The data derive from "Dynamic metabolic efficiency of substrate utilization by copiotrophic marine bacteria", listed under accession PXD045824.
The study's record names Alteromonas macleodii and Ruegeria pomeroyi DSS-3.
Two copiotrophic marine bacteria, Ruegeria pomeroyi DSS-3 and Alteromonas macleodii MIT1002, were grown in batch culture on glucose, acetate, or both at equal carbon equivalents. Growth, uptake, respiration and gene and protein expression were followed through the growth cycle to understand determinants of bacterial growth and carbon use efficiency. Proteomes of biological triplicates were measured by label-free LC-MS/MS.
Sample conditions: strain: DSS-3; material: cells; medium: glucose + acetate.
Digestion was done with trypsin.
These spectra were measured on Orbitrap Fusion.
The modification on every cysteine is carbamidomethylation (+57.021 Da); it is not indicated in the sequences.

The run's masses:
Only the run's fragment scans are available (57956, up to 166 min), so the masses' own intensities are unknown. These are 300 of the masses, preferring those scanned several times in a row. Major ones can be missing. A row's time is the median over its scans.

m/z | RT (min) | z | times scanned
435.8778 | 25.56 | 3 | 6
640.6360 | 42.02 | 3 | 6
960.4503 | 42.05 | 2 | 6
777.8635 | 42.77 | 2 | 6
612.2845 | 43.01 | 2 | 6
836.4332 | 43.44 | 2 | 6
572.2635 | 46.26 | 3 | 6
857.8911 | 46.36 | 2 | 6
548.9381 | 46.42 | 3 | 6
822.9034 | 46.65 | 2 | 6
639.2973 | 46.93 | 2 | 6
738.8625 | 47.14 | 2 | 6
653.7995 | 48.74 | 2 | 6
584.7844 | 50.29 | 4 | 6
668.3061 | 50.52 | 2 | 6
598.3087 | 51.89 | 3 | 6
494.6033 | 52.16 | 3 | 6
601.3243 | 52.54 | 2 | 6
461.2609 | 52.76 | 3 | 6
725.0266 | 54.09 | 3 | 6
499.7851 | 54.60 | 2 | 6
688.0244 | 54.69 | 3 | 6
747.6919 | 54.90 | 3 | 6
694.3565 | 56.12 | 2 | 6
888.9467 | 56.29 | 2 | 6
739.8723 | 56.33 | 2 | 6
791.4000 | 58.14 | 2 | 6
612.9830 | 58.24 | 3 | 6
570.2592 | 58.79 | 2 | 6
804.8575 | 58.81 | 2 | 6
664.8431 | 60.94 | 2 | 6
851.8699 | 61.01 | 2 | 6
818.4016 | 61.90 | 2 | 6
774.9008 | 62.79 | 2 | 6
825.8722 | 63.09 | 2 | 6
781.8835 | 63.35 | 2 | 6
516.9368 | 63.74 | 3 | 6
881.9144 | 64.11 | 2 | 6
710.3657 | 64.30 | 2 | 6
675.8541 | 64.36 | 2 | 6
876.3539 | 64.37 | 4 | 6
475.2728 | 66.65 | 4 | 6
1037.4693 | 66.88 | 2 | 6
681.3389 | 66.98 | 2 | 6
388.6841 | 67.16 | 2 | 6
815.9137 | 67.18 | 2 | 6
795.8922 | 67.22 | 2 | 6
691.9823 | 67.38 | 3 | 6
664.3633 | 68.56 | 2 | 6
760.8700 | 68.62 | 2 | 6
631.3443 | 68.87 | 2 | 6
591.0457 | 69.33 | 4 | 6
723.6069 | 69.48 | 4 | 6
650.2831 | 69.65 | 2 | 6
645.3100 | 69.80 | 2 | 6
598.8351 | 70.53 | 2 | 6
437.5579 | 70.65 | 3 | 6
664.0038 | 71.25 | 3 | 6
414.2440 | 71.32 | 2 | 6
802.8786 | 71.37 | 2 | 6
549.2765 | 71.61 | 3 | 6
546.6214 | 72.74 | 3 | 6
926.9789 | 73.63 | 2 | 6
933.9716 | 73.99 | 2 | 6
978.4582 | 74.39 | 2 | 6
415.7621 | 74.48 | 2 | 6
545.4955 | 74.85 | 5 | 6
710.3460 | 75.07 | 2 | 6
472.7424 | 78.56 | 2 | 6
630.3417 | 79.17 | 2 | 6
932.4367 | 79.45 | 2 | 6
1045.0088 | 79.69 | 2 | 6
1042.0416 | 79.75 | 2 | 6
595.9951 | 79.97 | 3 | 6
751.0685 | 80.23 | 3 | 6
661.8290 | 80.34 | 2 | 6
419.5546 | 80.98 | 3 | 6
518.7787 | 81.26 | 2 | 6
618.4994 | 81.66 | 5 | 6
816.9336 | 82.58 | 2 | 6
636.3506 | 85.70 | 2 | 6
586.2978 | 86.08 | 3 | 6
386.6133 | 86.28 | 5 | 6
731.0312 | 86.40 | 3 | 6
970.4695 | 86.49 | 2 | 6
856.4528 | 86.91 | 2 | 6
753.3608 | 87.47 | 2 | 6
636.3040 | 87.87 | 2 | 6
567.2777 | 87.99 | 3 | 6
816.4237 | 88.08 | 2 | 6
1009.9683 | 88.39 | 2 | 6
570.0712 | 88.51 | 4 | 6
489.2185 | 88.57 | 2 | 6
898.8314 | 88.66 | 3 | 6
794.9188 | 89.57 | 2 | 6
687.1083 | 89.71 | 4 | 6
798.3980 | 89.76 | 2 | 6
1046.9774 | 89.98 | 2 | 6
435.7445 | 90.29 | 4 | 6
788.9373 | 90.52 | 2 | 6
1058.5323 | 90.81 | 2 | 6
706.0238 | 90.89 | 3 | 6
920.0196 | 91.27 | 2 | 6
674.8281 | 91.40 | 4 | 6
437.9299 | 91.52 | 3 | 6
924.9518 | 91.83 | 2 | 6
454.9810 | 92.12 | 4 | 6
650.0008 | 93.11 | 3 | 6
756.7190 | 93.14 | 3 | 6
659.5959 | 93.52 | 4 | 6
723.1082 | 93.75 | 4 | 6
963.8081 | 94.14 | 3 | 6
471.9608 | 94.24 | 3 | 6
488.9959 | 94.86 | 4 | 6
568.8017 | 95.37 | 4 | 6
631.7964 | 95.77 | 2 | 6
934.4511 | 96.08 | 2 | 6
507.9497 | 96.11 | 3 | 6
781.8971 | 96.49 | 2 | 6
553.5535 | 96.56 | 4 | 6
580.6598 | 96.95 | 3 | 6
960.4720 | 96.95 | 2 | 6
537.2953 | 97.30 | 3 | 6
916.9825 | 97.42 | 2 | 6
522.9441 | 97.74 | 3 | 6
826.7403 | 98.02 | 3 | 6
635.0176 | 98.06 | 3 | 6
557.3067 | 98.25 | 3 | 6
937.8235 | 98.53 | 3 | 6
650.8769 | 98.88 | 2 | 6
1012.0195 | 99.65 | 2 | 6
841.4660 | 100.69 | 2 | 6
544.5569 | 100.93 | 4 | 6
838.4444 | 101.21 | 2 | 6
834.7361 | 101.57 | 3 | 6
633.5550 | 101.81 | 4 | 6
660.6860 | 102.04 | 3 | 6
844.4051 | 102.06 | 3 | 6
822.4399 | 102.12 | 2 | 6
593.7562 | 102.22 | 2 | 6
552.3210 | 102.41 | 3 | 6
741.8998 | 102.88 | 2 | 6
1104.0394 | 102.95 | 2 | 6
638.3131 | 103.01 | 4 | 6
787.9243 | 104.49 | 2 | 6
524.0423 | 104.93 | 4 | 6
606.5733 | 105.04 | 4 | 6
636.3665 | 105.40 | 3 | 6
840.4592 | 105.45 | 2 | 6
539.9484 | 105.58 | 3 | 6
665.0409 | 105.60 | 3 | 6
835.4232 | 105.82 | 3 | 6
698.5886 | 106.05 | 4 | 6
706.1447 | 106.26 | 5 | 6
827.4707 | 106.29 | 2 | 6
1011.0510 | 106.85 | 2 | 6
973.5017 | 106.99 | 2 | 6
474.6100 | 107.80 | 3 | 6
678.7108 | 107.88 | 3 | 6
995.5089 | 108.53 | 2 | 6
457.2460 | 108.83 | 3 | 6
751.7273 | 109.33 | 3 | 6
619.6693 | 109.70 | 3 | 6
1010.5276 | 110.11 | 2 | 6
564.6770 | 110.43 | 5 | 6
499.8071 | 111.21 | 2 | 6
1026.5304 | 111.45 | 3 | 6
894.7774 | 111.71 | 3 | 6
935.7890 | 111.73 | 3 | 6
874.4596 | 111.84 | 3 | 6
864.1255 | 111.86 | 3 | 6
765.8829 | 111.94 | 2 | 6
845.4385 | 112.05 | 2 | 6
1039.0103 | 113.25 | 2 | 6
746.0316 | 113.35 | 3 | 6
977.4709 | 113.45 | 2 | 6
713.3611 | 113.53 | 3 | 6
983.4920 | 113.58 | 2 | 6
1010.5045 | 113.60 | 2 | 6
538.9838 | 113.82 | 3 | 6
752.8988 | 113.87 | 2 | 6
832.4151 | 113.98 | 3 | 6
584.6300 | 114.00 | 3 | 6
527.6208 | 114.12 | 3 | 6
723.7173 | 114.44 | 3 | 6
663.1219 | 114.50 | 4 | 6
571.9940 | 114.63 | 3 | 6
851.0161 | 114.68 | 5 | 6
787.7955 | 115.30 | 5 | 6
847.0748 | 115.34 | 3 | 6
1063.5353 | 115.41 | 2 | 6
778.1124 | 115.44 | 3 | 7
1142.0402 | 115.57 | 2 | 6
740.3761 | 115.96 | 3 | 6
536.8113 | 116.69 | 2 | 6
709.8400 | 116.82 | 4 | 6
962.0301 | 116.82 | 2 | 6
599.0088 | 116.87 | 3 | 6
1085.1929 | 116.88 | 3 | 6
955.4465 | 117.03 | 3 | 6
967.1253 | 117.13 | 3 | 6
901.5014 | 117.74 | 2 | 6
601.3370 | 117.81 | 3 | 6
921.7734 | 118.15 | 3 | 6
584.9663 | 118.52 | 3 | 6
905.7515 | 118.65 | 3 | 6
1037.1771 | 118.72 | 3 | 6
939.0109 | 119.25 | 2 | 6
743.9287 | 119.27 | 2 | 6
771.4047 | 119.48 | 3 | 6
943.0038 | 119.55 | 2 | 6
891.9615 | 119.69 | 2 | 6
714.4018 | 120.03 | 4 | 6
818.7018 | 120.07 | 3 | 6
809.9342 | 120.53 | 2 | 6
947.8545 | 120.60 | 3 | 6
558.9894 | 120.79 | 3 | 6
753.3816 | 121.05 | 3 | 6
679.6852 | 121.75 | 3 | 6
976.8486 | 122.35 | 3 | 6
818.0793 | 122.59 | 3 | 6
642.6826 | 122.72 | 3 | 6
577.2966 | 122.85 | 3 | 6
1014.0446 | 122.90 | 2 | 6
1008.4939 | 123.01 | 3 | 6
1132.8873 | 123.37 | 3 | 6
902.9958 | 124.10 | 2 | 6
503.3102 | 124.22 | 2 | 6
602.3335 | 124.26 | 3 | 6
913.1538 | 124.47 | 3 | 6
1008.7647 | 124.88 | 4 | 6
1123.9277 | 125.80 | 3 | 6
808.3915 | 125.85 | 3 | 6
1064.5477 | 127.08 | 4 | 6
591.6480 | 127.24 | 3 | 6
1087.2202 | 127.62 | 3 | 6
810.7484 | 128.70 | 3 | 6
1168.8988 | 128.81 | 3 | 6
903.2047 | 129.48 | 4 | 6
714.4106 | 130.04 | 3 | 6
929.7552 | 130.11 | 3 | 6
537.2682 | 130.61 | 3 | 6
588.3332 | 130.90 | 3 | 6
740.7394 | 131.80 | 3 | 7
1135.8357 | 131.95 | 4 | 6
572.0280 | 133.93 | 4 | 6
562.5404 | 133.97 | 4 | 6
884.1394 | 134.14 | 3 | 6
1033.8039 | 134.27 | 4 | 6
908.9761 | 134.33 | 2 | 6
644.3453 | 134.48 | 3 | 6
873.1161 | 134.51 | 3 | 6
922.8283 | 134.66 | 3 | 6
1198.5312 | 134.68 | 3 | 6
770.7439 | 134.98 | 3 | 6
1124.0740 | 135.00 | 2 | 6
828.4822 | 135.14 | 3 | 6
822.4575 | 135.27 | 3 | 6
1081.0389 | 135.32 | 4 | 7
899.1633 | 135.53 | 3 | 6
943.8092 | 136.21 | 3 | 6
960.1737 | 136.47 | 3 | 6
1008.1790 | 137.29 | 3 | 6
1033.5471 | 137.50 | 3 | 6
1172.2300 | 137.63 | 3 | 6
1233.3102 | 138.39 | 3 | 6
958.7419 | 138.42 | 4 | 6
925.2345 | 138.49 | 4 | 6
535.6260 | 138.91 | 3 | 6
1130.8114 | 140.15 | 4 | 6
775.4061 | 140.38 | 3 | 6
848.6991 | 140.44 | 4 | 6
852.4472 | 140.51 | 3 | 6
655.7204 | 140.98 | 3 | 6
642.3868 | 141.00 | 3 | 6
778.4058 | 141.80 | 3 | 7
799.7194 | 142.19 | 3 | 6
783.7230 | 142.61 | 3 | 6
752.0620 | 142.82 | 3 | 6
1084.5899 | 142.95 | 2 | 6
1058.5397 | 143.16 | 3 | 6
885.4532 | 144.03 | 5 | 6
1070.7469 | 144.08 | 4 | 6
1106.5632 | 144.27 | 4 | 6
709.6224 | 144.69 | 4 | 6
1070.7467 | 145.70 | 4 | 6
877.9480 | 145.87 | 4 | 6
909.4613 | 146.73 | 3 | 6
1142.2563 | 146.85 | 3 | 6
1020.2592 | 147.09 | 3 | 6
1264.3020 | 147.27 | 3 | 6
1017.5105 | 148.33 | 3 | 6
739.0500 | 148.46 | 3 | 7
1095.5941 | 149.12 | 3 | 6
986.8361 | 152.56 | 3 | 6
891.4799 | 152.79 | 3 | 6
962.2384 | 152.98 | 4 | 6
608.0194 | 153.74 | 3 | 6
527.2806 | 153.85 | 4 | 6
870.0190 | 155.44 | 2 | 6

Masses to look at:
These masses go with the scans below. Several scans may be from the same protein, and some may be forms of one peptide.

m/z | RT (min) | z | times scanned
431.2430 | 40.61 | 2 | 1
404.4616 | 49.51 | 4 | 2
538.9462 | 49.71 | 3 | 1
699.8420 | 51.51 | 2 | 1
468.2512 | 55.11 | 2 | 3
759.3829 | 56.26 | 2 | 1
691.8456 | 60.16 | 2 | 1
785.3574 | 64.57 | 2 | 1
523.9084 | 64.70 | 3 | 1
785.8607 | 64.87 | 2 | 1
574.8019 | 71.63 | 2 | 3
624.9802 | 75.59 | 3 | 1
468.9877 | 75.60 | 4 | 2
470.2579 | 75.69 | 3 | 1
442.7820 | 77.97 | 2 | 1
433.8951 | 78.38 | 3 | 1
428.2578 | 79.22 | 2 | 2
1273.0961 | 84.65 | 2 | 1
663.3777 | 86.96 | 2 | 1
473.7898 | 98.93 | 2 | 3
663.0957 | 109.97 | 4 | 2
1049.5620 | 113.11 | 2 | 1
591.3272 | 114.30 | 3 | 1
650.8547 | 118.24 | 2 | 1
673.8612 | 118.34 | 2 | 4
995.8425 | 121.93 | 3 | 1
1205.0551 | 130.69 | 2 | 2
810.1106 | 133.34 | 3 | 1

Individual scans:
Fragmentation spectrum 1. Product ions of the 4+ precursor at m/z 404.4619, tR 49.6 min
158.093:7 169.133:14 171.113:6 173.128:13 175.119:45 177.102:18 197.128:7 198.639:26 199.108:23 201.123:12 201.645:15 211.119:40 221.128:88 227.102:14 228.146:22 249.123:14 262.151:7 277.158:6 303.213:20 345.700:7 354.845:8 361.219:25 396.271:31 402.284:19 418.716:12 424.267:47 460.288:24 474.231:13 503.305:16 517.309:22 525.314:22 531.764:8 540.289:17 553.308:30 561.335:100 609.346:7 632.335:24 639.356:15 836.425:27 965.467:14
Best candidate: ARPVEPEGFDDVKR
How sure: firm, 99%
Peak labels:
y1-NH3	158.093
internal-PV-CO	169.133
y1	175.119
internal-PV	197.128
internal-EP-CO	199.108
y3^2	201.645
b2-NH3	211.119
internal-EP	227.102
b2	228.146
b5^2	277.158
y2	303.213
y9^3	354.845
a4	396.271
y3	402.284
b8^2	418.716
b4	424.267
y8-H2O^2	474.231
y4	517.309
a5	525.314
y9^2	531.764
b5	553.308
y5	632.335
b8	836.425
y8	965.467

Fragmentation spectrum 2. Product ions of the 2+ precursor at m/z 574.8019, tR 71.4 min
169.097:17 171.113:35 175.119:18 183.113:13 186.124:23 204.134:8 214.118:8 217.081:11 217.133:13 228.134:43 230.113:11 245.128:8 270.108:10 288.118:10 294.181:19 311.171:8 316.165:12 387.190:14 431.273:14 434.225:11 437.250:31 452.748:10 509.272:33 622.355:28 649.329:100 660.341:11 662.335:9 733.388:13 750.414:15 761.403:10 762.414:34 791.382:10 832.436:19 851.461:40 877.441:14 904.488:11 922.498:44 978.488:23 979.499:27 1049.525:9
Best candidate: VATDIPDYVR
How sure: firm, 99%
Peak labels:
b2	171.113
y1	175.119
internal-ATD-H2O	270.108
internal-ATD	288.118
y5-H2O^2	316.165
b4	387.190
y3	437.250
y5	649.329
y6	762.414
y7	877.441
y8	978.488
y8 isotope	979.499
y9	1049.525

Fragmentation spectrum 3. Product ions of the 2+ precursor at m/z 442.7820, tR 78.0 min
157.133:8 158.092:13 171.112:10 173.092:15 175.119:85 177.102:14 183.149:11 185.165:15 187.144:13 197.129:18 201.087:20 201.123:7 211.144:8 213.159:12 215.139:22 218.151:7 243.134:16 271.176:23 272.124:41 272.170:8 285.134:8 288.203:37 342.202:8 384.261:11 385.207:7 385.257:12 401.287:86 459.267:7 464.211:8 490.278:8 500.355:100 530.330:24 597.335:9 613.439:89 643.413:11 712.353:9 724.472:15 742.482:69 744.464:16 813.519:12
Best candidate: AAELVILR
How sure: firm, 99%
Peak labels:
y1-NH3	158.092
internal-AE-CO	173.092
y1	175.119
internal-LV-CO	185.165
internal-AE	201.087
internal-LV	213.159
internal-EL-CO	215.139
internal-EL	243.134
y2-NH3	271.176
b3	272.124
y2	288.203
internal-ELV	342.202
y3-NH3	384.261
b4	385.207
y3	401.287
y4	500.355
y5	613.439
y6-H2O	724.472
y6	742.482
y7	813.519

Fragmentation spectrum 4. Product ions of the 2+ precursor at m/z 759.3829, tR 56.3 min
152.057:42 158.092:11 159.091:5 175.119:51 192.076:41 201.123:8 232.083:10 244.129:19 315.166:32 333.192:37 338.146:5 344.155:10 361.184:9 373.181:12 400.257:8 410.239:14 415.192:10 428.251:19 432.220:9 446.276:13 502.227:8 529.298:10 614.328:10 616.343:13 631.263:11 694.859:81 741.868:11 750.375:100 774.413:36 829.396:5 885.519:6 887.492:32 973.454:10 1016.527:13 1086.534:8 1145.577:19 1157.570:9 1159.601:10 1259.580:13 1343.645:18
Best candidate: ESREEIGTALAGER
How sure: firm, 99%
Peak labels:
y1-NH3	158.092
y1	175.119
y3-NH3	344.155
y3	361.184
b3	373.181
y4-NH3	415.192
y4	432.220
b4	502.227
y6	616.343
b5	631.263
y13^2	694.859
parent-H2O^2	750.375
y8	774.413
y9	887.492
b9	973.454
y10	1016.527
b10	1086.534
y11	1145.577
b11	1157.570
b13	1343.645

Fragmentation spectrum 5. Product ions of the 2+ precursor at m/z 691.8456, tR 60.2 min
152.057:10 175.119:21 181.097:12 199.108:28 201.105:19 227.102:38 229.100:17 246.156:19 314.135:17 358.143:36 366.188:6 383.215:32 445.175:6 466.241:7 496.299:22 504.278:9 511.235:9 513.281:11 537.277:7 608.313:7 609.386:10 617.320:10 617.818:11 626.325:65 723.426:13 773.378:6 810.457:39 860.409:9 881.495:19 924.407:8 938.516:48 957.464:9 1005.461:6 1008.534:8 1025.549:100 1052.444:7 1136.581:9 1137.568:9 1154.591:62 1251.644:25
Best candidate: MPESGASNLLHAR
How sure: firm, 99%
Peak labels:
y1	175.119
internal-PE-CO	199.108
a2	201.105
internal-PE	227.102
b2	229.100
y2	246.156
internal-PES	314.135
b3	358.143
y3-NH3	366.188
y3	383.215
b4	445.175
y4	496.299
y10-H2O^2	504.278
y10^2	513.281
y5	609.386
y12-H2O^2	617.320
y12-NH3^2	617.818
y12^2	626.325
y6	723.426
y7	810.457
y8	881.495
y9	938.516
y10	1025.549
y11-H2O	1136.581
y11-NH3	1137.568
y11	1154.591
y12	1251.644

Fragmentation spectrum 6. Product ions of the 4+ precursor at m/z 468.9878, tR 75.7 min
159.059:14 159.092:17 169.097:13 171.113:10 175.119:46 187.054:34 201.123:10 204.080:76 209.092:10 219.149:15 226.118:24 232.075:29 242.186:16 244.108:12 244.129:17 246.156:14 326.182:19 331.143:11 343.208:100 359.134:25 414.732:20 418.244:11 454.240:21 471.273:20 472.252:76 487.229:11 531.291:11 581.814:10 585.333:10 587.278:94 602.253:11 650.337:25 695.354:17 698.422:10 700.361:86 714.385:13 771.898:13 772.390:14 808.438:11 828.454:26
Best candidate: CAVDKGWDLKIDEPAR
How sure: firm, 99%
Peak labels:
imm(W)	159.092
internal-PA	169.097
internal-AV	171.113
y1	175.119
a2	204.080
b2	232.075
internal-LK	242.186
internal-GW	244.108
internal-DK	244.129
y2	246.156
y3-NH3	326.182
b3	331.143
y3	343.208
internal-GWD	359.134
y7^2	414.732
y4-H2O	454.240
y8^2	471.273
y4	472.252
internal-DKGW	487.229
y5	587.278
y11^2	650.337
y6	700.361
y12^2	714.385
y13^2	771.898
y7	828.454

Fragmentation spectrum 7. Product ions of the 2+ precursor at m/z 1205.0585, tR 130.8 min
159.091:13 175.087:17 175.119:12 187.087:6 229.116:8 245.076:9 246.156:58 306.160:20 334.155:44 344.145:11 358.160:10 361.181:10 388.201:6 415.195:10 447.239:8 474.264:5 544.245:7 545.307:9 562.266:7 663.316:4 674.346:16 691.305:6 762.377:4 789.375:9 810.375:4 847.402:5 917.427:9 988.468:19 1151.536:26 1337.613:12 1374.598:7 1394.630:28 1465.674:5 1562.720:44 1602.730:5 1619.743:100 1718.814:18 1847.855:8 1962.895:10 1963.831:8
Best candidate: FWLDEVGPAGWYAQDEALDAR
How sure: firm, 99%
Peak labels:
imm(W)	159.091
y1	175.119
internal-LD	229.116
internal-DE	245.076
y2	246.156
a2	306.160
b2	334.155
internal-DEV	344.145
internal-LDE	358.160
y3	361.181
internal-WLD	415.195
b3	447.239
y4	474.264
y5	545.307
b4	562.266
a5	663.316
y6	674.346
b5	691.305
y7	789.375
y15^2	810.375
b7	847.402
y8	917.427
y9	988.468
y10	1151.536
y11	1337.613
y12	1394.630
y13	1465.674
y14	1562.720
b14-H2O	1602.730
y15	1619.743
y16	1718.814
y17	1847.855
y18	1962.895

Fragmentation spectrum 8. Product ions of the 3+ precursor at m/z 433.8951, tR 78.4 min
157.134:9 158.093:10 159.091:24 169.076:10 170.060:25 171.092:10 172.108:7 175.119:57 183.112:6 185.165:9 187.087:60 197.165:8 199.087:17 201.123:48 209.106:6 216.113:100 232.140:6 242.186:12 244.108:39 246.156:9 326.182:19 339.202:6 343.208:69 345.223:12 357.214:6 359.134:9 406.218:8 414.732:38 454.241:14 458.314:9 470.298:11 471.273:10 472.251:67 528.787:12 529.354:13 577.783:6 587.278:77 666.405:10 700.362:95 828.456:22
Relative to scan 6, this peptide measures about 573.26 Da lighter. Shared peaks include that scan's y2, y3, y4, y5, y6, y7, y7^2 and y8^2.
Best candidate: GWDLKIDEPAR
How sure: firm, 99%
Peak labels:
y1-NH3	158.093
imm(W)	159.091
y3^2	172.108
y1	175.119
a2	216.113
internal-LK	242.186
b2	244.108
y2	246.156
y3-NH3	326.182
y3	343.208
internal-DLK	357.214
b3	359.134
y7-NH3^2	406.218
y7^2	414.732
y4-H2O	454.241
internal-DLKI	470.298
y8^2	471.273
y4	472.251
y9^2	528.787
y5	587.278
y6	700.362
y7	828.456

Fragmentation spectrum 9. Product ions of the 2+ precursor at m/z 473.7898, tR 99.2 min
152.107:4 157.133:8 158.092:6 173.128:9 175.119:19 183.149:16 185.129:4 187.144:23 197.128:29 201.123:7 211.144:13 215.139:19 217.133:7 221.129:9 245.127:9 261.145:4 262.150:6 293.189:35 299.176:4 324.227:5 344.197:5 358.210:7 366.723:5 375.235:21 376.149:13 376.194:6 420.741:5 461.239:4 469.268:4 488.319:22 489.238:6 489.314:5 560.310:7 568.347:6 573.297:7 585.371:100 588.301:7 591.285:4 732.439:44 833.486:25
Best candidate: ITFPILSR
How sure: firm, 99%
Peak labels:
y1-NH3	158.092
internal-LS-CO	173.128
y1	175.119
internal-PI-CO	183.149
a2	187.144
b2-H2O	197.128
internal-LS	201.123
internal-PI	211.144
b2	215.139
y2-NH3	245.127
y2	262.150
y5^2	293.189
internal-PIL	324.227
b3-H2O	344.197
y3-NH3	358.210
y6^2	366.723
y3	375.235
y4	488.319
y5-NH3	568.347
y5	585.371
y6	732.439
y7	833.486

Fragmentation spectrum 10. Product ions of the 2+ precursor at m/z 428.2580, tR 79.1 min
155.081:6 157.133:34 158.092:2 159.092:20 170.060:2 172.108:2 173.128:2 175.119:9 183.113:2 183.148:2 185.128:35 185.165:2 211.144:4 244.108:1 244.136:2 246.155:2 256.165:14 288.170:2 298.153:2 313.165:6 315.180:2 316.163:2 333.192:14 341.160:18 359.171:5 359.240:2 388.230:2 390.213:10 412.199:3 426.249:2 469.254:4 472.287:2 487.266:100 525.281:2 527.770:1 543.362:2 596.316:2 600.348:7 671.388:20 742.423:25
Best candidate: IAALPGWK
How sure: firm, 99%
Peak labels:
internal-PG	155.081
a2	157.133
imm(W)	159.092
internal-LP-CO	183.148
b2	185.128
internal-LP	211.144
internal-GW	244.108
y4^2	244.136
b3	256.165
y2-H2O	315.180
y2-NH3	316.163
y2	333.192
internal-PGW	341.160
y3	390.213
y4-H2O	469.254
y4	487.266
y5	600.348
y6	671.388
y7	742.423

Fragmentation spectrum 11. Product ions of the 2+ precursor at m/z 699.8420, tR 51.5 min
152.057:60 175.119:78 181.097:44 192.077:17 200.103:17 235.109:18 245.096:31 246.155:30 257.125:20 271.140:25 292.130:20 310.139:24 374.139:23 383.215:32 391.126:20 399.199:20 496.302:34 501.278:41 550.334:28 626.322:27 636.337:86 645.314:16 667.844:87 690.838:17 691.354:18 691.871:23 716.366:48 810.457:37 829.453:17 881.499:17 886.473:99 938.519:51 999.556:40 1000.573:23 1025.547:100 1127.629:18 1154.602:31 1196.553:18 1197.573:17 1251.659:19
Relative to scan 5, the neutral mass is about 15.99 Da heavier. Shared peaks include that scan's y4, y7, y8, y9, y10, y11, y12 and y12^2. Shifted by that mass: that scan's b2 to 245.096, b3 to 374.139.
Best candidate: M[Oxidation]PESGASNLLHAR
How sure: firm, 99%
Peak labels:
y1	175.119
b2-CH4SO	181.097
b2	245.096
y2	246.155
b3-CH4SO	310.139
b3	374.139
y3	383.215
y4	496.302
y12^2	626.322
parent-CH4SO^2	667.844
parent-H2O^2	690.838
y7	810.457
y8	881.499
y9	938.519
y10	1025.547
y11	1154.602
y12	1251.659
Likely co-fragmented peptide: AAQQLGISQPAASR, 2+, precursor 699.38. Ions: b3 271.140, b4 399.199, y5 501.278, y7 716.366, y8 829.453, y9 886.473, y10 999.556

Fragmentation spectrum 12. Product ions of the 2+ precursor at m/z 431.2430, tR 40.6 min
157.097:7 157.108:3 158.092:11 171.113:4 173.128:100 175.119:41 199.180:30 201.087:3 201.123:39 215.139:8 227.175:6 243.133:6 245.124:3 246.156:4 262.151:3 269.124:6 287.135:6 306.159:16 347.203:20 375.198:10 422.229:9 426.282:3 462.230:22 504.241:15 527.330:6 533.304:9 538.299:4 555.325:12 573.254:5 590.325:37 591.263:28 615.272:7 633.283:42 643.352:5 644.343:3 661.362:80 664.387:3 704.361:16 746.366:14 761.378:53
Best candidate: SLAGGTISR
How sure: firm, 99%
Peak labels:
y1-H2O	157.108
y1-NH3	158.092
a2	173.128
y1	175.119
b2	201.123
internal-TI	215.139
y2-NH3	245.124
y2	262.151
internal-AGGT	287.135
y5	533.304
y6	590.325
y7-H2O	643.352
y7	661.362
Likely co-fragmented peptide: VGLEDTAR, 2+, precursor 430.73. Ions: b2 157.097, y2 246.156, y3 347.203, y4 462.230, y6 704.361, y7 761.378

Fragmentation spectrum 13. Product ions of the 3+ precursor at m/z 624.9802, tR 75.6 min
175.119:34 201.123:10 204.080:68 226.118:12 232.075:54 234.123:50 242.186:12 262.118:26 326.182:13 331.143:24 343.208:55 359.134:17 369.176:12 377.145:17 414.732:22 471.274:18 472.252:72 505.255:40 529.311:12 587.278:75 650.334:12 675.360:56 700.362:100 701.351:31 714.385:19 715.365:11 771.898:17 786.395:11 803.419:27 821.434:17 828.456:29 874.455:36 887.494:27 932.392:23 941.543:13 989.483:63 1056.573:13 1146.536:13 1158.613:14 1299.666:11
The same neutral mass as scan 6, at another charge and at about the same time. Shared peaks include that scan's y5, y6, y7, y7^2, y8^2, y11^2, y12^2 and y13^2.
Best candidate: CAVDKGWDLKIDEPAR
How sure: firm, 99%
Peak labels:
y1	175.119
a2	204.080
b2	232.075
internal-LK	242.186
y3-NH3	326.182
b3	331.143
y3	343.208
internal-GWD	359.134
y7^2	414.732
y8^2	471.274
y4	472.252
y5	587.278
y11^2	650.334
y6	700.362
b12^2	701.351
y12^2	714.385
y13^2	771.898
y14^2	821.434
y7	828.456
b8	932.392
y8	941.543
y9	1056.573
y11	1299.666
Likely co-fragmented peptide: NFDAQGIGLCR, 2+, precursor 625.80. Ions: b2 262.118, b3 377.145, y4 505.255, y6 675.360, y7 803.419, y8 874.455, y9 989.483

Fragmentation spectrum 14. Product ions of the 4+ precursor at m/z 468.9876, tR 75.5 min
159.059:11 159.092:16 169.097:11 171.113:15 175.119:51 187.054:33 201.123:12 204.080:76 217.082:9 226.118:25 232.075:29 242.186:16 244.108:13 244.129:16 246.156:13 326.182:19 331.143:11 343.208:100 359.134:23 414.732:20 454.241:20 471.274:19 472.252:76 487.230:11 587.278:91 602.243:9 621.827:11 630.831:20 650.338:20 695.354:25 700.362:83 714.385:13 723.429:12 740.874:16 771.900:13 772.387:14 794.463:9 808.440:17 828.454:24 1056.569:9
The same precursor as scan 6 and at about the same time. Shared peaks include scan 6's y5, y6, y7, y7^2, y8^2, y11^2, y12^2 and y13^2.
Best candidate: CAVDKGWDLKIDEPAR
How sure: firm, 99%
Peak labels:
imm(W)	159.092
internal-PA	169.097
internal-AV	171.113
y1	175.119
a2	204.080
b2	232.075
internal-LK	242.186
internal-GW	244.108
internal-DK	244.129
y2	246.156
y3-NH3	326.182
b3	331.143
y3	343.208
internal-GWD	359.134
y7^2	414.732
y4-H2O	454.241
y8^2	471.274
y4	472.252
internal-DKGW	487.230
y5	587.278
y10^2	621.827
y11^2	650.338
y6	700.362
y12^2	714.385
y13^2	771.900
y7	828.454
y9	1056.569

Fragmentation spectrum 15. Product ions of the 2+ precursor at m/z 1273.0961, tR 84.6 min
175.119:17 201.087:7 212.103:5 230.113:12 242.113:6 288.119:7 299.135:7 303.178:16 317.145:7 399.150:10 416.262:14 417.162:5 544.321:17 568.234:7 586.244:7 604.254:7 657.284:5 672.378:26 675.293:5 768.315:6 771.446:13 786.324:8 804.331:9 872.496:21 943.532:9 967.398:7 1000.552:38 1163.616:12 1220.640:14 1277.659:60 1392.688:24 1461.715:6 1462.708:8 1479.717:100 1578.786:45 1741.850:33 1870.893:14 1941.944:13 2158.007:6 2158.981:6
Best candidate: ASTQSEAEYVSDGGYGATVQQLQR
How sure: firm, 99%
Peak labels:
y1	175.119
internal-EA	201.087
internal-TQ-H2O	212.103
internal-TQ	230.113
b3-H2O	242.113
internal-SEA	288.119
internal-STQ-H2O	299.135
y2	303.178
internal-STQ	317.145
y3	416.262
internal-SEAE	417.162
y4	544.321
b6-H2O	586.244
b6	604.254
b7-H2O	657.284
y5	672.378
b7	675.293
y6	771.446
b8-H2O	786.324
b8	804.331
y7	872.496
y8	943.532
b9	967.398
y9	1000.552
y10	1163.616
y11	1220.640
y12	1277.659
y13	1392.688
y14-H2O	1461.715
y14-H2O isotope	1462.708
y14	1479.717
y15	1578.786
y16	1741.850
y17	1870.893
y18	1941.944
y20	2158.007

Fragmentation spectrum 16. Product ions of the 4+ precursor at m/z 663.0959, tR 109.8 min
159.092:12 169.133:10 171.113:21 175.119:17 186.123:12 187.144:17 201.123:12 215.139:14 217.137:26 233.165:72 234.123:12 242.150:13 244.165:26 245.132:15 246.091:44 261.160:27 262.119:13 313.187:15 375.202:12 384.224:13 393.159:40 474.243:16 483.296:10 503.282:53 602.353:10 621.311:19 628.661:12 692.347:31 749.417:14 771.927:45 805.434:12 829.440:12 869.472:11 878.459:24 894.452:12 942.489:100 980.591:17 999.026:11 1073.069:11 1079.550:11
Best candidate: FLMNFLPEDKRPQEVIAFNQGR
How sure: good, 90%
Peak labels:
y1	175.119
internal-LM-CO	217.137
a2	233.165
internal-NF-CO	234.123
internal-LM	245.132
internal-MN	246.091
b2	261.160
internal-NF	262.119
internal-NFL	375.202
internal-MNF	393.159
y4	474.243
y5	621.311
y16^3	628.661
y6	692.347
y13^2	771.927
y7	805.434
y14^2	829.440
y16^2	942.489
y17^2	999.026

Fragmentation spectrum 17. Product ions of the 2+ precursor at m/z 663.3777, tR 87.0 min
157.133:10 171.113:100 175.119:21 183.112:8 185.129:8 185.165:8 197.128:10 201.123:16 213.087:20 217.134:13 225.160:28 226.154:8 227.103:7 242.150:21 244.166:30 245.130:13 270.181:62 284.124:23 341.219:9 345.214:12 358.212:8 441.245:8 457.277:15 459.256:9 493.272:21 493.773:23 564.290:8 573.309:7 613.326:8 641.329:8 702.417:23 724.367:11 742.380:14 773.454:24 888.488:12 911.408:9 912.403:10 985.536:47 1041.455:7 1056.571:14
Best candidate: VAVAPDAPFLTPK
How sure: firm, 99%
Peak labels:
b2	171.113
internal-PD	213.087
internal-PF-CO	217.134
y2-H2O	226.154
internal-AVA	242.150
y2	244.166
internal-PF	245.130
b3	270.181
internal-APD	284.124
b4	341.219
y3	345.214
internal-PFL	358.212
y9^2	493.272
y9^2 isotope	493.773
internal-PDAPFL	641.329
y6	702.417
y7	773.454
y8	888.488
y9	985.536
y10	1056.571

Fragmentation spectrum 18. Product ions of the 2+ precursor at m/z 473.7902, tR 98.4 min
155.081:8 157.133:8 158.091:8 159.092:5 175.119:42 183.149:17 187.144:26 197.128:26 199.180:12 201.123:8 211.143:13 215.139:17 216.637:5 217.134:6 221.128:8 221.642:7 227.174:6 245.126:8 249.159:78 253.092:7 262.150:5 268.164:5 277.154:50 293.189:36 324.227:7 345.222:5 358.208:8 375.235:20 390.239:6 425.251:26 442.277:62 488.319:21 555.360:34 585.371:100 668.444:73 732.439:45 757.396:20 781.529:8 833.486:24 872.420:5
Same precursor as scan 9. The peaks in common include that scan's y1, y2, y3, y4, y5, y5^2, y6 and y7.
Best candidate: ITFPILSR
How sure: firm, 99%
Peak labels:
y1-NH3	158.091
y1	175.119
internal-PI-CO	183.149
a2	187.144
b2-H2O	197.128
internal-IL-CO	199.180
internal-LS	201.123
internal-PI	211.143
b2	215.139
internal-IL	227.174
y2-NH3	245.126
y2	262.150
y5^2	293.189
internal-PIL	324.227
y3-NH3	358.208
y3	375.235
y4	488.319
y5	585.371
y6	732.439
y7	833.486
Likely co-fragmented peptide: YLIIPGIR, 2+, precursor 472.80. Ions: b2 277.154, y3 345.222, b3 390.239, y4 442.277, y5 555.360, y6 668.444, y7 781.529

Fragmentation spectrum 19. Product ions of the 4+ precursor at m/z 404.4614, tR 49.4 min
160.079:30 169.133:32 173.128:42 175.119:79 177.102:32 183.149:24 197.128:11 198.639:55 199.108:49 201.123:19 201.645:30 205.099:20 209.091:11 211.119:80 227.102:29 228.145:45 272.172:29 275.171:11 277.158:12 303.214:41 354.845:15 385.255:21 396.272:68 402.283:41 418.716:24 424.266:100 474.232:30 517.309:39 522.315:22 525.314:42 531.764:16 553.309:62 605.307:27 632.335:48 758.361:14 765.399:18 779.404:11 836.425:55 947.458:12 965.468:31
Same precursor as scan 1 and at about the same time. The peaks in common include scan 1's y2, y3, y3^2, y4, y5, y8, y9^2 and y9^3.
Best candidate: ARPVEPEGFDDVKR
How sure: firm, 99%
Peak labels:
internal-PV-CO	169.133
y1	175.119
internal-GF-CO	177.102
internal-PV	197.128
internal-EP-CO	199.108
y3^2	201.645
internal-GF	205.099
internal-EP-H2O	209.091
b2-NH3	211.119
internal-EP	227.102
b2	228.145
b5^2	277.158
y2	303.214
y9^3	354.845
y3-NH3	385.255
a4	396.272
y3	402.283
b8^2	418.716
b4	424.266
y8-H2O^2	474.232
y4	517.309
a5	525.314
y9^2	531.764
b5	553.309
y5	632.335
b7	779.404
b8	836.425
y8-H2O	947.458
y8	965.468

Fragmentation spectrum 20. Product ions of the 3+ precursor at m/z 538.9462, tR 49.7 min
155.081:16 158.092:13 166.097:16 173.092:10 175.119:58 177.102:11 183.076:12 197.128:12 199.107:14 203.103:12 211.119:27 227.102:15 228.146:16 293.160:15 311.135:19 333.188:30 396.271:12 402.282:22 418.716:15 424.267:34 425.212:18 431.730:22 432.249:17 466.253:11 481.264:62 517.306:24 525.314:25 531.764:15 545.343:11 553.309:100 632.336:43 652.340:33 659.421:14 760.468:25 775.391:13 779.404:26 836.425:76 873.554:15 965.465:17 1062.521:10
Same neutral mass as scan 19, at another charge and at about the same time. Recurring here: scan 19's b8, b8^2, y1, y3, y4, y5, y8 and y9^2.
Best candidate: ARPVEPEGFDDVKR
How sure: firm, 99%
Peak labels:
y1-NH3	158.092
y1	175.119
internal-PV	197.128
internal-EP-CO	199.107
b2-NH3	211.119
internal-EP	227.102
b2	228.146
a4	396.271
y3	402.282
b8^2	418.716
b4	424.267
y4	517.306
a5	525.314
y9^2	531.764
b5	553.309
y5	632.336
b7	779.404
b8	836.425
y8	965.465
y9	1062.521

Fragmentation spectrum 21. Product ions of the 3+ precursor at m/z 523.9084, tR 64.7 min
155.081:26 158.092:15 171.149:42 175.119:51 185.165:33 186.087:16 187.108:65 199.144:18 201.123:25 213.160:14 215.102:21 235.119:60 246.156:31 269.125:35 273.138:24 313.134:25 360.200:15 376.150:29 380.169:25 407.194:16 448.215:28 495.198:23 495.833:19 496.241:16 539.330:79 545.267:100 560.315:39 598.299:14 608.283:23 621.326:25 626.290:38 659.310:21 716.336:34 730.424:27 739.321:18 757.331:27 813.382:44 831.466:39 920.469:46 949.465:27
Best candidate: HPYDLMPGNPSDRA
How sure: firm, 99%
Peak labels:
internal-PG	155.081
b2	235.119
y2	246.156
internal-PGN	269.125
y5^2	273.138
internal-PYD	376.150
b3-H2O	380.169
y8^2	407.194
y4	448.215
b4-H2O	495.198
y5	545.267
a5	598.299
b5-H2O	608.283
b5	626.290
y6	659.310
y7	716.336
b6-H2O	739.321
b6	757.331
y8	813.382

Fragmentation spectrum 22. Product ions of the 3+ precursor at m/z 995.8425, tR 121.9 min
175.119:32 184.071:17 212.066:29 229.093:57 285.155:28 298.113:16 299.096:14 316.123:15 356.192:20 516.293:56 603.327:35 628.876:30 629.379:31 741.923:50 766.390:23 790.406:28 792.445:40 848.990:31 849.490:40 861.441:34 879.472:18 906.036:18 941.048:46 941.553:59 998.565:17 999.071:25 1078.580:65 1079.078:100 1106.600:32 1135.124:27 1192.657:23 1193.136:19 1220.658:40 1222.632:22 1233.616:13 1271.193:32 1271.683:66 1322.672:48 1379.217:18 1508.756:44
Best candidate: NNSETGNICDAILTPEPGRITFPILSR
How sure: firm, 99%
Peak labels:
y1	175.119
b2-NH3	212.066
b2	229.093
b3-H2O	298.113
b3-NH3	299.096
b3	316.123
y11^2	628.876
y11^2 isotope	629.379
y13^2	741.923
y14^2	792.445
y15^2	848.990
y15^2 isotope	849.490
y17^2	941.048
y17^2 isotope	941.553
y18^2	998.565
y18^2 isotope	999.071
y19^2	1078.580
y19^2 isotope	1079.078
y20^2	1135.124
y22^2	1220.658
y25^2	1379.217
Likely co-fragmented peptide: GLNAQWTDGGLLYSPPFR, 2+, precursor 996.50. Ions: b3 285.155, b4 356.192, y4 516.293, y5 603.327, y6 766.390, y7 879.472, y10 1106.600, y12 1322.672, y13 1508.756

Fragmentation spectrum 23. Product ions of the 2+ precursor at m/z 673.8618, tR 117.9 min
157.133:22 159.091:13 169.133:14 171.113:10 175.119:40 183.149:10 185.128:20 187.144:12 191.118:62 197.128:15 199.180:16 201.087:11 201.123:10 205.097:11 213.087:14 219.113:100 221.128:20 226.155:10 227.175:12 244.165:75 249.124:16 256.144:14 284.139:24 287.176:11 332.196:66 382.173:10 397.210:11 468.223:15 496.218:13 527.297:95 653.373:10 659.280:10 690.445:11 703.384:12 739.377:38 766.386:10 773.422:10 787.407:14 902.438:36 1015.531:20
Best candidate: AFLLYPDPWPK
How sure: firm, 99%
Peak labels:
imm(W)	159.091
a2	191.118
internal-LL-CO	199.180
internal-PD	213.087
b2	219.113
y2-H2O	226.155
internal-LL	227.175
y2	244.165
internal-PW-CO	256.144
internal-PW	284.139
b3	332.196
internal-PDPW	496.218
y4	527.297
y6	739.377
y7	902.438
y8	1015.531

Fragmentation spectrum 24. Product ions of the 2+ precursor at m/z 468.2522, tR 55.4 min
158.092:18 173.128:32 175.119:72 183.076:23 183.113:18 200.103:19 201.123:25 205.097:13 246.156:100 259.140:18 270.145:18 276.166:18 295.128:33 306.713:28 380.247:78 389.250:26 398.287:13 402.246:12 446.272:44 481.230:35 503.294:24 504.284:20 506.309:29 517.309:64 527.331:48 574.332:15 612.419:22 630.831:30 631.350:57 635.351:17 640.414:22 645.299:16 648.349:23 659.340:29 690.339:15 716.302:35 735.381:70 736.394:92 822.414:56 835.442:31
Best candidate: LSSMAGLTR
How sure: firm, 99%
Peak labels:
y1-NH3	158.092
a2	173.128
y1	175.119
b2-H2O	183.113
b2	201.123
y2-NH3	259.140
b3-H2O	270.145
y2	276.166
y3	389.250
y4	446.272
y5	517.309
y6	648.349
y7	735.381
y8	822.414

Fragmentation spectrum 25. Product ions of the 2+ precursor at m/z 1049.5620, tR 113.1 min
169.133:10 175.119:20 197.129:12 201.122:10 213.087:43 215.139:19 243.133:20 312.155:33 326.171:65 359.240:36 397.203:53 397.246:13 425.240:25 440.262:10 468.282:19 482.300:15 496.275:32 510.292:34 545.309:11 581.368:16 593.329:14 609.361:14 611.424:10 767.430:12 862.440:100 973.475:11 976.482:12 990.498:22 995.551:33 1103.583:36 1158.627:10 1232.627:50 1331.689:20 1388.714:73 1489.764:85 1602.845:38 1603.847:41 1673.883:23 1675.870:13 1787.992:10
Best candidate: VPDLALTGVELQPGYADLAR
How sure: firm, 99%
Peak labels:
a2	169.133
y1	175.119
b2	197.129
internal-PD	213.087
internal-LT	215.139
internal-EL	243.133
b3	312.155
internal-PDL	326.171
y3	359.240
a4	397.246
b4	425.240
a5	468.282
b5	496.275
internal-PDLAL	510.292
y5	545.309
a6	581.368
b6	609.361
b8	767.430
y8	862.440
y9-NH3	973.475
y9	990.498
y10	1103.583
y11	1232.627
y12	1331.689
y13	1388.714
y14	1489.764
y15	1602.845
y15 isotope	1603.847
y16	1673.883

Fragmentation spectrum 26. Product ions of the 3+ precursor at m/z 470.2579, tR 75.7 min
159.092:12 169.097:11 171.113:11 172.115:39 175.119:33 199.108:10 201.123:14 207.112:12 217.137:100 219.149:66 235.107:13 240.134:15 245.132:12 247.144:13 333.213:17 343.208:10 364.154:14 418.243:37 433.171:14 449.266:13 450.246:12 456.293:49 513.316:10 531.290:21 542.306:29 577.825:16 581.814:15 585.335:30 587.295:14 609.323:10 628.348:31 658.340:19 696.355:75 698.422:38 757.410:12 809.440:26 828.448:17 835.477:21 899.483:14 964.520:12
Best candidate: FVTPEHLEPLAR
How sure: firm, 99%
Peak labels:
y1	175.119
a2	219.149
b2	247.144
y7^2	418.243
y4	456.293
y9^2	531.290
y10^2	581.814
y5	585.335
y6	698.422
y7	835.477
y8	964.520
Likely co-fragmented peptide: MLSFESVK, 2+, precursor 470.74. Ions: b2 245.132, y3 333.213, y5 609.323, y6 696.355, y7 809.440

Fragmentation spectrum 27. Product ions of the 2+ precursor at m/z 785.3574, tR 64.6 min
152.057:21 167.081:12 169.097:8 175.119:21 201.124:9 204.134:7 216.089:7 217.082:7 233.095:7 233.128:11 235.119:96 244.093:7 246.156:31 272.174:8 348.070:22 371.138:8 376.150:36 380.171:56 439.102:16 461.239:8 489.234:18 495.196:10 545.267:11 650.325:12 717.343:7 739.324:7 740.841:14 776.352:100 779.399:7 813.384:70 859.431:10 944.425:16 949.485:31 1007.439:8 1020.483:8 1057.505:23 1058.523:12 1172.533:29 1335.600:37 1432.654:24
The same neutral mass as scan 21, in a different charge state and at about the same time. The peaks in common include that scan's b2, y2, y5 and y8.
Best candidate: HPYDLMPGNPSDRA
How sure: firm, 99%
Peak labels:
b2	235.119
y2	246.156
internal-PYD	376.150
b3-H2O	380.171
internal-PYDL	489.234
b4-H2O	495.196
y5	545.267
b6-H2O	739.324
b13^2	740.841
parent-H2O^2	776.352
y8	813.384
y9	944.425
b9-H2O	1007.439
y10	1057.505
y11	1172.533
y12	1335.600
y13	1432.654

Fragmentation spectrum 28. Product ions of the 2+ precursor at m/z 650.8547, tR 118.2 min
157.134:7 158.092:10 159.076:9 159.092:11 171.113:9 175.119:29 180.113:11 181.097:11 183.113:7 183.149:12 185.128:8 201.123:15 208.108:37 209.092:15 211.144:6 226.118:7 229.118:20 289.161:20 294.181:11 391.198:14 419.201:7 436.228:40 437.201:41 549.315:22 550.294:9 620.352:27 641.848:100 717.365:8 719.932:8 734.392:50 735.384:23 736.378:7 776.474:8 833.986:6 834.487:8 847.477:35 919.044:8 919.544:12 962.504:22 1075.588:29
Best candidate: QPLDLNALFGGR
How sure: firm, 99%
Peak labels:
internal-AL-CO	157.134
y1-NH3	158.092
y1	175.119
internal-PL-CO	183.149
internal-AL	185.128
internal-LD-CO	201.123
b2-H2O	208.108
b2-NH3	209.092
internal-PL	211.144
b2	226.118
internal-LD	229.118
y3	289.161
y4-NH3	419.201
y4	436.228
b4-NH3	437.201
y5	549.315
y6	620.352
parent-H2O^2	641.848
y7-NH3	717.365
y7	734.392
y8	847.477
y9	962.504
y10	1075.588

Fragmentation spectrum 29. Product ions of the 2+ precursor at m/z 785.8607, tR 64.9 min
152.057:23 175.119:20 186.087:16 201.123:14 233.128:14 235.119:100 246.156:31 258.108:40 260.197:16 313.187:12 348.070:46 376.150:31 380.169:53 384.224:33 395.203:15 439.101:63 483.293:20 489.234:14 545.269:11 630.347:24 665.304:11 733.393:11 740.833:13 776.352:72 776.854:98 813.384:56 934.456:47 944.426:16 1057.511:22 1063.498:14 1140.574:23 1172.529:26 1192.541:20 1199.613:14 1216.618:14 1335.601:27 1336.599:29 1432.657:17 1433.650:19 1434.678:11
Best candidate: HPYDLMPGNPSDRA isolated at M+1
How sure: firm, 99%
Peak labels:
b2	235.119
y2	246.156
internal-PYD	376.150
b3-H2O	380.169
internal-PYDL	489.234
y5	545.269
b13^2	740.833
parent-H2O^2	776.352
parent-NH3^2	776.854
y8	813.384
y9	944.426
y10	1057.511
y11	1172.529
y12	1335.601
y12 isotope	1336.599
y13	1432.657
y13 isotope	1433.650

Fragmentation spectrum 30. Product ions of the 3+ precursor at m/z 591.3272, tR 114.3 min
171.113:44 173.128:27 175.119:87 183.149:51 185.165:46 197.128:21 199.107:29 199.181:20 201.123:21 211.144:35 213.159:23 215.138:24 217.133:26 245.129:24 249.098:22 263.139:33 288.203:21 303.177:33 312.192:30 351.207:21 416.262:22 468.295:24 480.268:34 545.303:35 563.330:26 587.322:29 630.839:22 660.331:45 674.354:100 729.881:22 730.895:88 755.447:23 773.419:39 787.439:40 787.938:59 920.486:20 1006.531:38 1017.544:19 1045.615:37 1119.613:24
Best candidate: RTPLLSSPFLDEIAGR
How sure: firm, 99%
Peak labels:
y1	175.119
y3	303.177
internal-TPL	312.192
y4	416.262
b4	468.295
y5	545.303
y6	660.331
b7	755.447
y7	773.419
y8	920.486
y9	1017.544

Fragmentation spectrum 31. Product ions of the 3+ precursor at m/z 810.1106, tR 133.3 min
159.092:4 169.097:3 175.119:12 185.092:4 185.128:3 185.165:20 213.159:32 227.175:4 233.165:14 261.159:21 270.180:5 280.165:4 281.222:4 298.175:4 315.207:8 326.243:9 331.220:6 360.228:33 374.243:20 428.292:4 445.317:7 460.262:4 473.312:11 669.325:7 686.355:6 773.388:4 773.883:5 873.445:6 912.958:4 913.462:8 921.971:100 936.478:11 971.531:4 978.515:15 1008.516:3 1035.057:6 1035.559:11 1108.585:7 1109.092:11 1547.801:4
Best candidate: VLFLLPSLANTTVEMIPEERR
How sure: firm, 99%
Peak labels:
y1	175.119
internal-PS	185.092
internal-LA	185.128
a2	185.165
b2	213.159
internal-LL	227.175
internal-LF-CO	233.165
internal-LF	261.159
internal-LPS-H2O	280.165
internal-LPS	298.175
y2	331.220
b3	360.228
internal-LFL	374.243
a4	445.317
y3	460.262
b4	473.312
y5-NH3	669.325
y5	686.355
y13^2	773.388
y13^2 isotope	773.883
y15^2	873.445
y16-H2O^2	912.958
y7-NH3	913.462
y16^2	921.971
y17^2	978.515
y18^2	1035.057
y18^2 isotope	1035.559
y19^2	1108.585
y19^2 isotope	1109.092

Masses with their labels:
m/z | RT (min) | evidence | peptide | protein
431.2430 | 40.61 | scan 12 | SLAGGTISR | Pyridoxal-phosphate dependent enzyme (Q5LKE6)
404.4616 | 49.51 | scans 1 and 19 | ARPVEPEGFDDVKR | Pyridoxal-phosphate dependent enzyme (Q5LKE6)
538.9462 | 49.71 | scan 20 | ARPVEPEGFDDVKR | Pyridoxal-phosphate dependent enzyme (Q5LKE6)
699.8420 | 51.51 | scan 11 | M[Oxidation]PESGASNLLHAR | DUF924 domain-containing protein (Q5LRA5)
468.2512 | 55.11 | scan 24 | LSSMAGLTR | Glutathione S-transferase family protein (Q5LPD1)
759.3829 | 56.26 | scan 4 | ESREEIGTALAGER | Pyridoxal-phosphate dependent enzyme (Q5LKE6)
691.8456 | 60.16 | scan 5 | MPESGASNLLHAR | DUF924 domain-containing protein (Q5LRA5)
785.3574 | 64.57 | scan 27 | HPYDLMPGNPSDRA | Glutathione S-transferase family protein (Q5LPD1)
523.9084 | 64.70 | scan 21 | HPYDLMPGNPSDRA | Glutathione S-transferase family protein (Q5LPD1)
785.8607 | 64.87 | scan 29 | HPYDLMPGNPSDRA isolated at M+1 | Glutathione S-transferase family protein (Q5LPD1)
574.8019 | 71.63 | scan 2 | VATDIPDYVR | trmB
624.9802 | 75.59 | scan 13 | CAVDKGWDLKIDEPAR | DUF924 domain-containing protein (Q5LRA5)
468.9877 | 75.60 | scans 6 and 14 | CAVDKGWDLKIDEPAR | DUF924 domain-containing protein (Q5LRA5)
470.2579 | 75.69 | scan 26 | FVTPEHLEPLAR | trmB
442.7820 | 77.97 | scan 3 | AAELVILR | Methyltransferase small domain-containing protein (Q5LXB3)
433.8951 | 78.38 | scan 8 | GWDLKIDEPAR | DUF924 domain-containing protein (Q5LRA5)
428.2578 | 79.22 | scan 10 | IAALPGWK | Glutathione S-transferase family protein (Q5LPD1)
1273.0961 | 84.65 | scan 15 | ASTQSEAEYVSDGGYGATVQQLQR | DUF924 domain-containing protein (Q5LRA5)
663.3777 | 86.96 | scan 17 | VAVAPDAPFLTPK | gntR
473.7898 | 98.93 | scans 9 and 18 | ITFPILSR | Pyridoxal-phosphate dependent enzyme (Q5LKE6)
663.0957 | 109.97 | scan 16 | FLMNFLPEDKRPQEVIAFNQGR | Glutathione S-transferase family protein (Q5LPD1)
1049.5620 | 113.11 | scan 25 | VPDLALTGVELQPGYADLAR | Methyltransferase small domain-containing protein (Q5LXB3)
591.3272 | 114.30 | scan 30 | RTPLLSSPFLDEIAGR | Pyridoxal-phosphate dependent enzyme (Q5LKE6)
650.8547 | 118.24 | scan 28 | QPLDLNALFGGR | trmB
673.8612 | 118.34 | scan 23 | AFLLYPDPWPK | trmB
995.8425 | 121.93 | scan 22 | NNSETGNICDAILTPEPGRITFPILSR | Pyridoxal-phosphate dependent enzyme (Q5LKE6)
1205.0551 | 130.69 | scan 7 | FWLDEVGPAGWYAQDEALDAR | DUF924 domain-containing protein (Q5LRA5)
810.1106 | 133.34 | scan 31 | VLFLLPSLANTTVEMIPEERR | gntR

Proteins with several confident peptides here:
- Scans 1, 4, 9, 12, 18, 19, 20, 22 and 30: 6 peptides of Pyridoxal-phosphate dependent enzyme (SPOA0435, Q5LKE6). These scans cover residues 20-35, 125-138 and 202-251 of its 324 residues.
- Scans 2, 23, 26 and 28: 4 peptides of tRNA (guanine-N(7)-)-methyltransferase (trmB, Q5LLK8). These scans cover residues 51-62, 135-145, 153-164 and 174-183 of its 237 residues.
- Scans 3 and 25: 2 peptides of Methyltransferase small domain-containing protein (SPO0321, Q5LXB3). These scans cover residues 67-86 and 200-207 of its 257 residues.
- Scans 5, 6, 7, 8, 11, 13, 14 and 15: 5 peptides of DUF924 domain-containing protein (SPO2224, Q5LRA5). These scans cover residues 10-30, 91-106, 133-145 and 167-190 of its 193 residues.
- Scans 10, 16, 21, 24, 27 and 29: 4 peptides of Glutathione S-transferase family protein (SPO2917, Q5LPD1). These scans cover residues 104-134 and 191-212 of its 212 residues.
- Scans 17 and 31: 2 peptides of Transcriptional regulator, GntR family (gntR, Q5LUA6). These scans cover residues 235-255 and 409-421 of its 464 residues.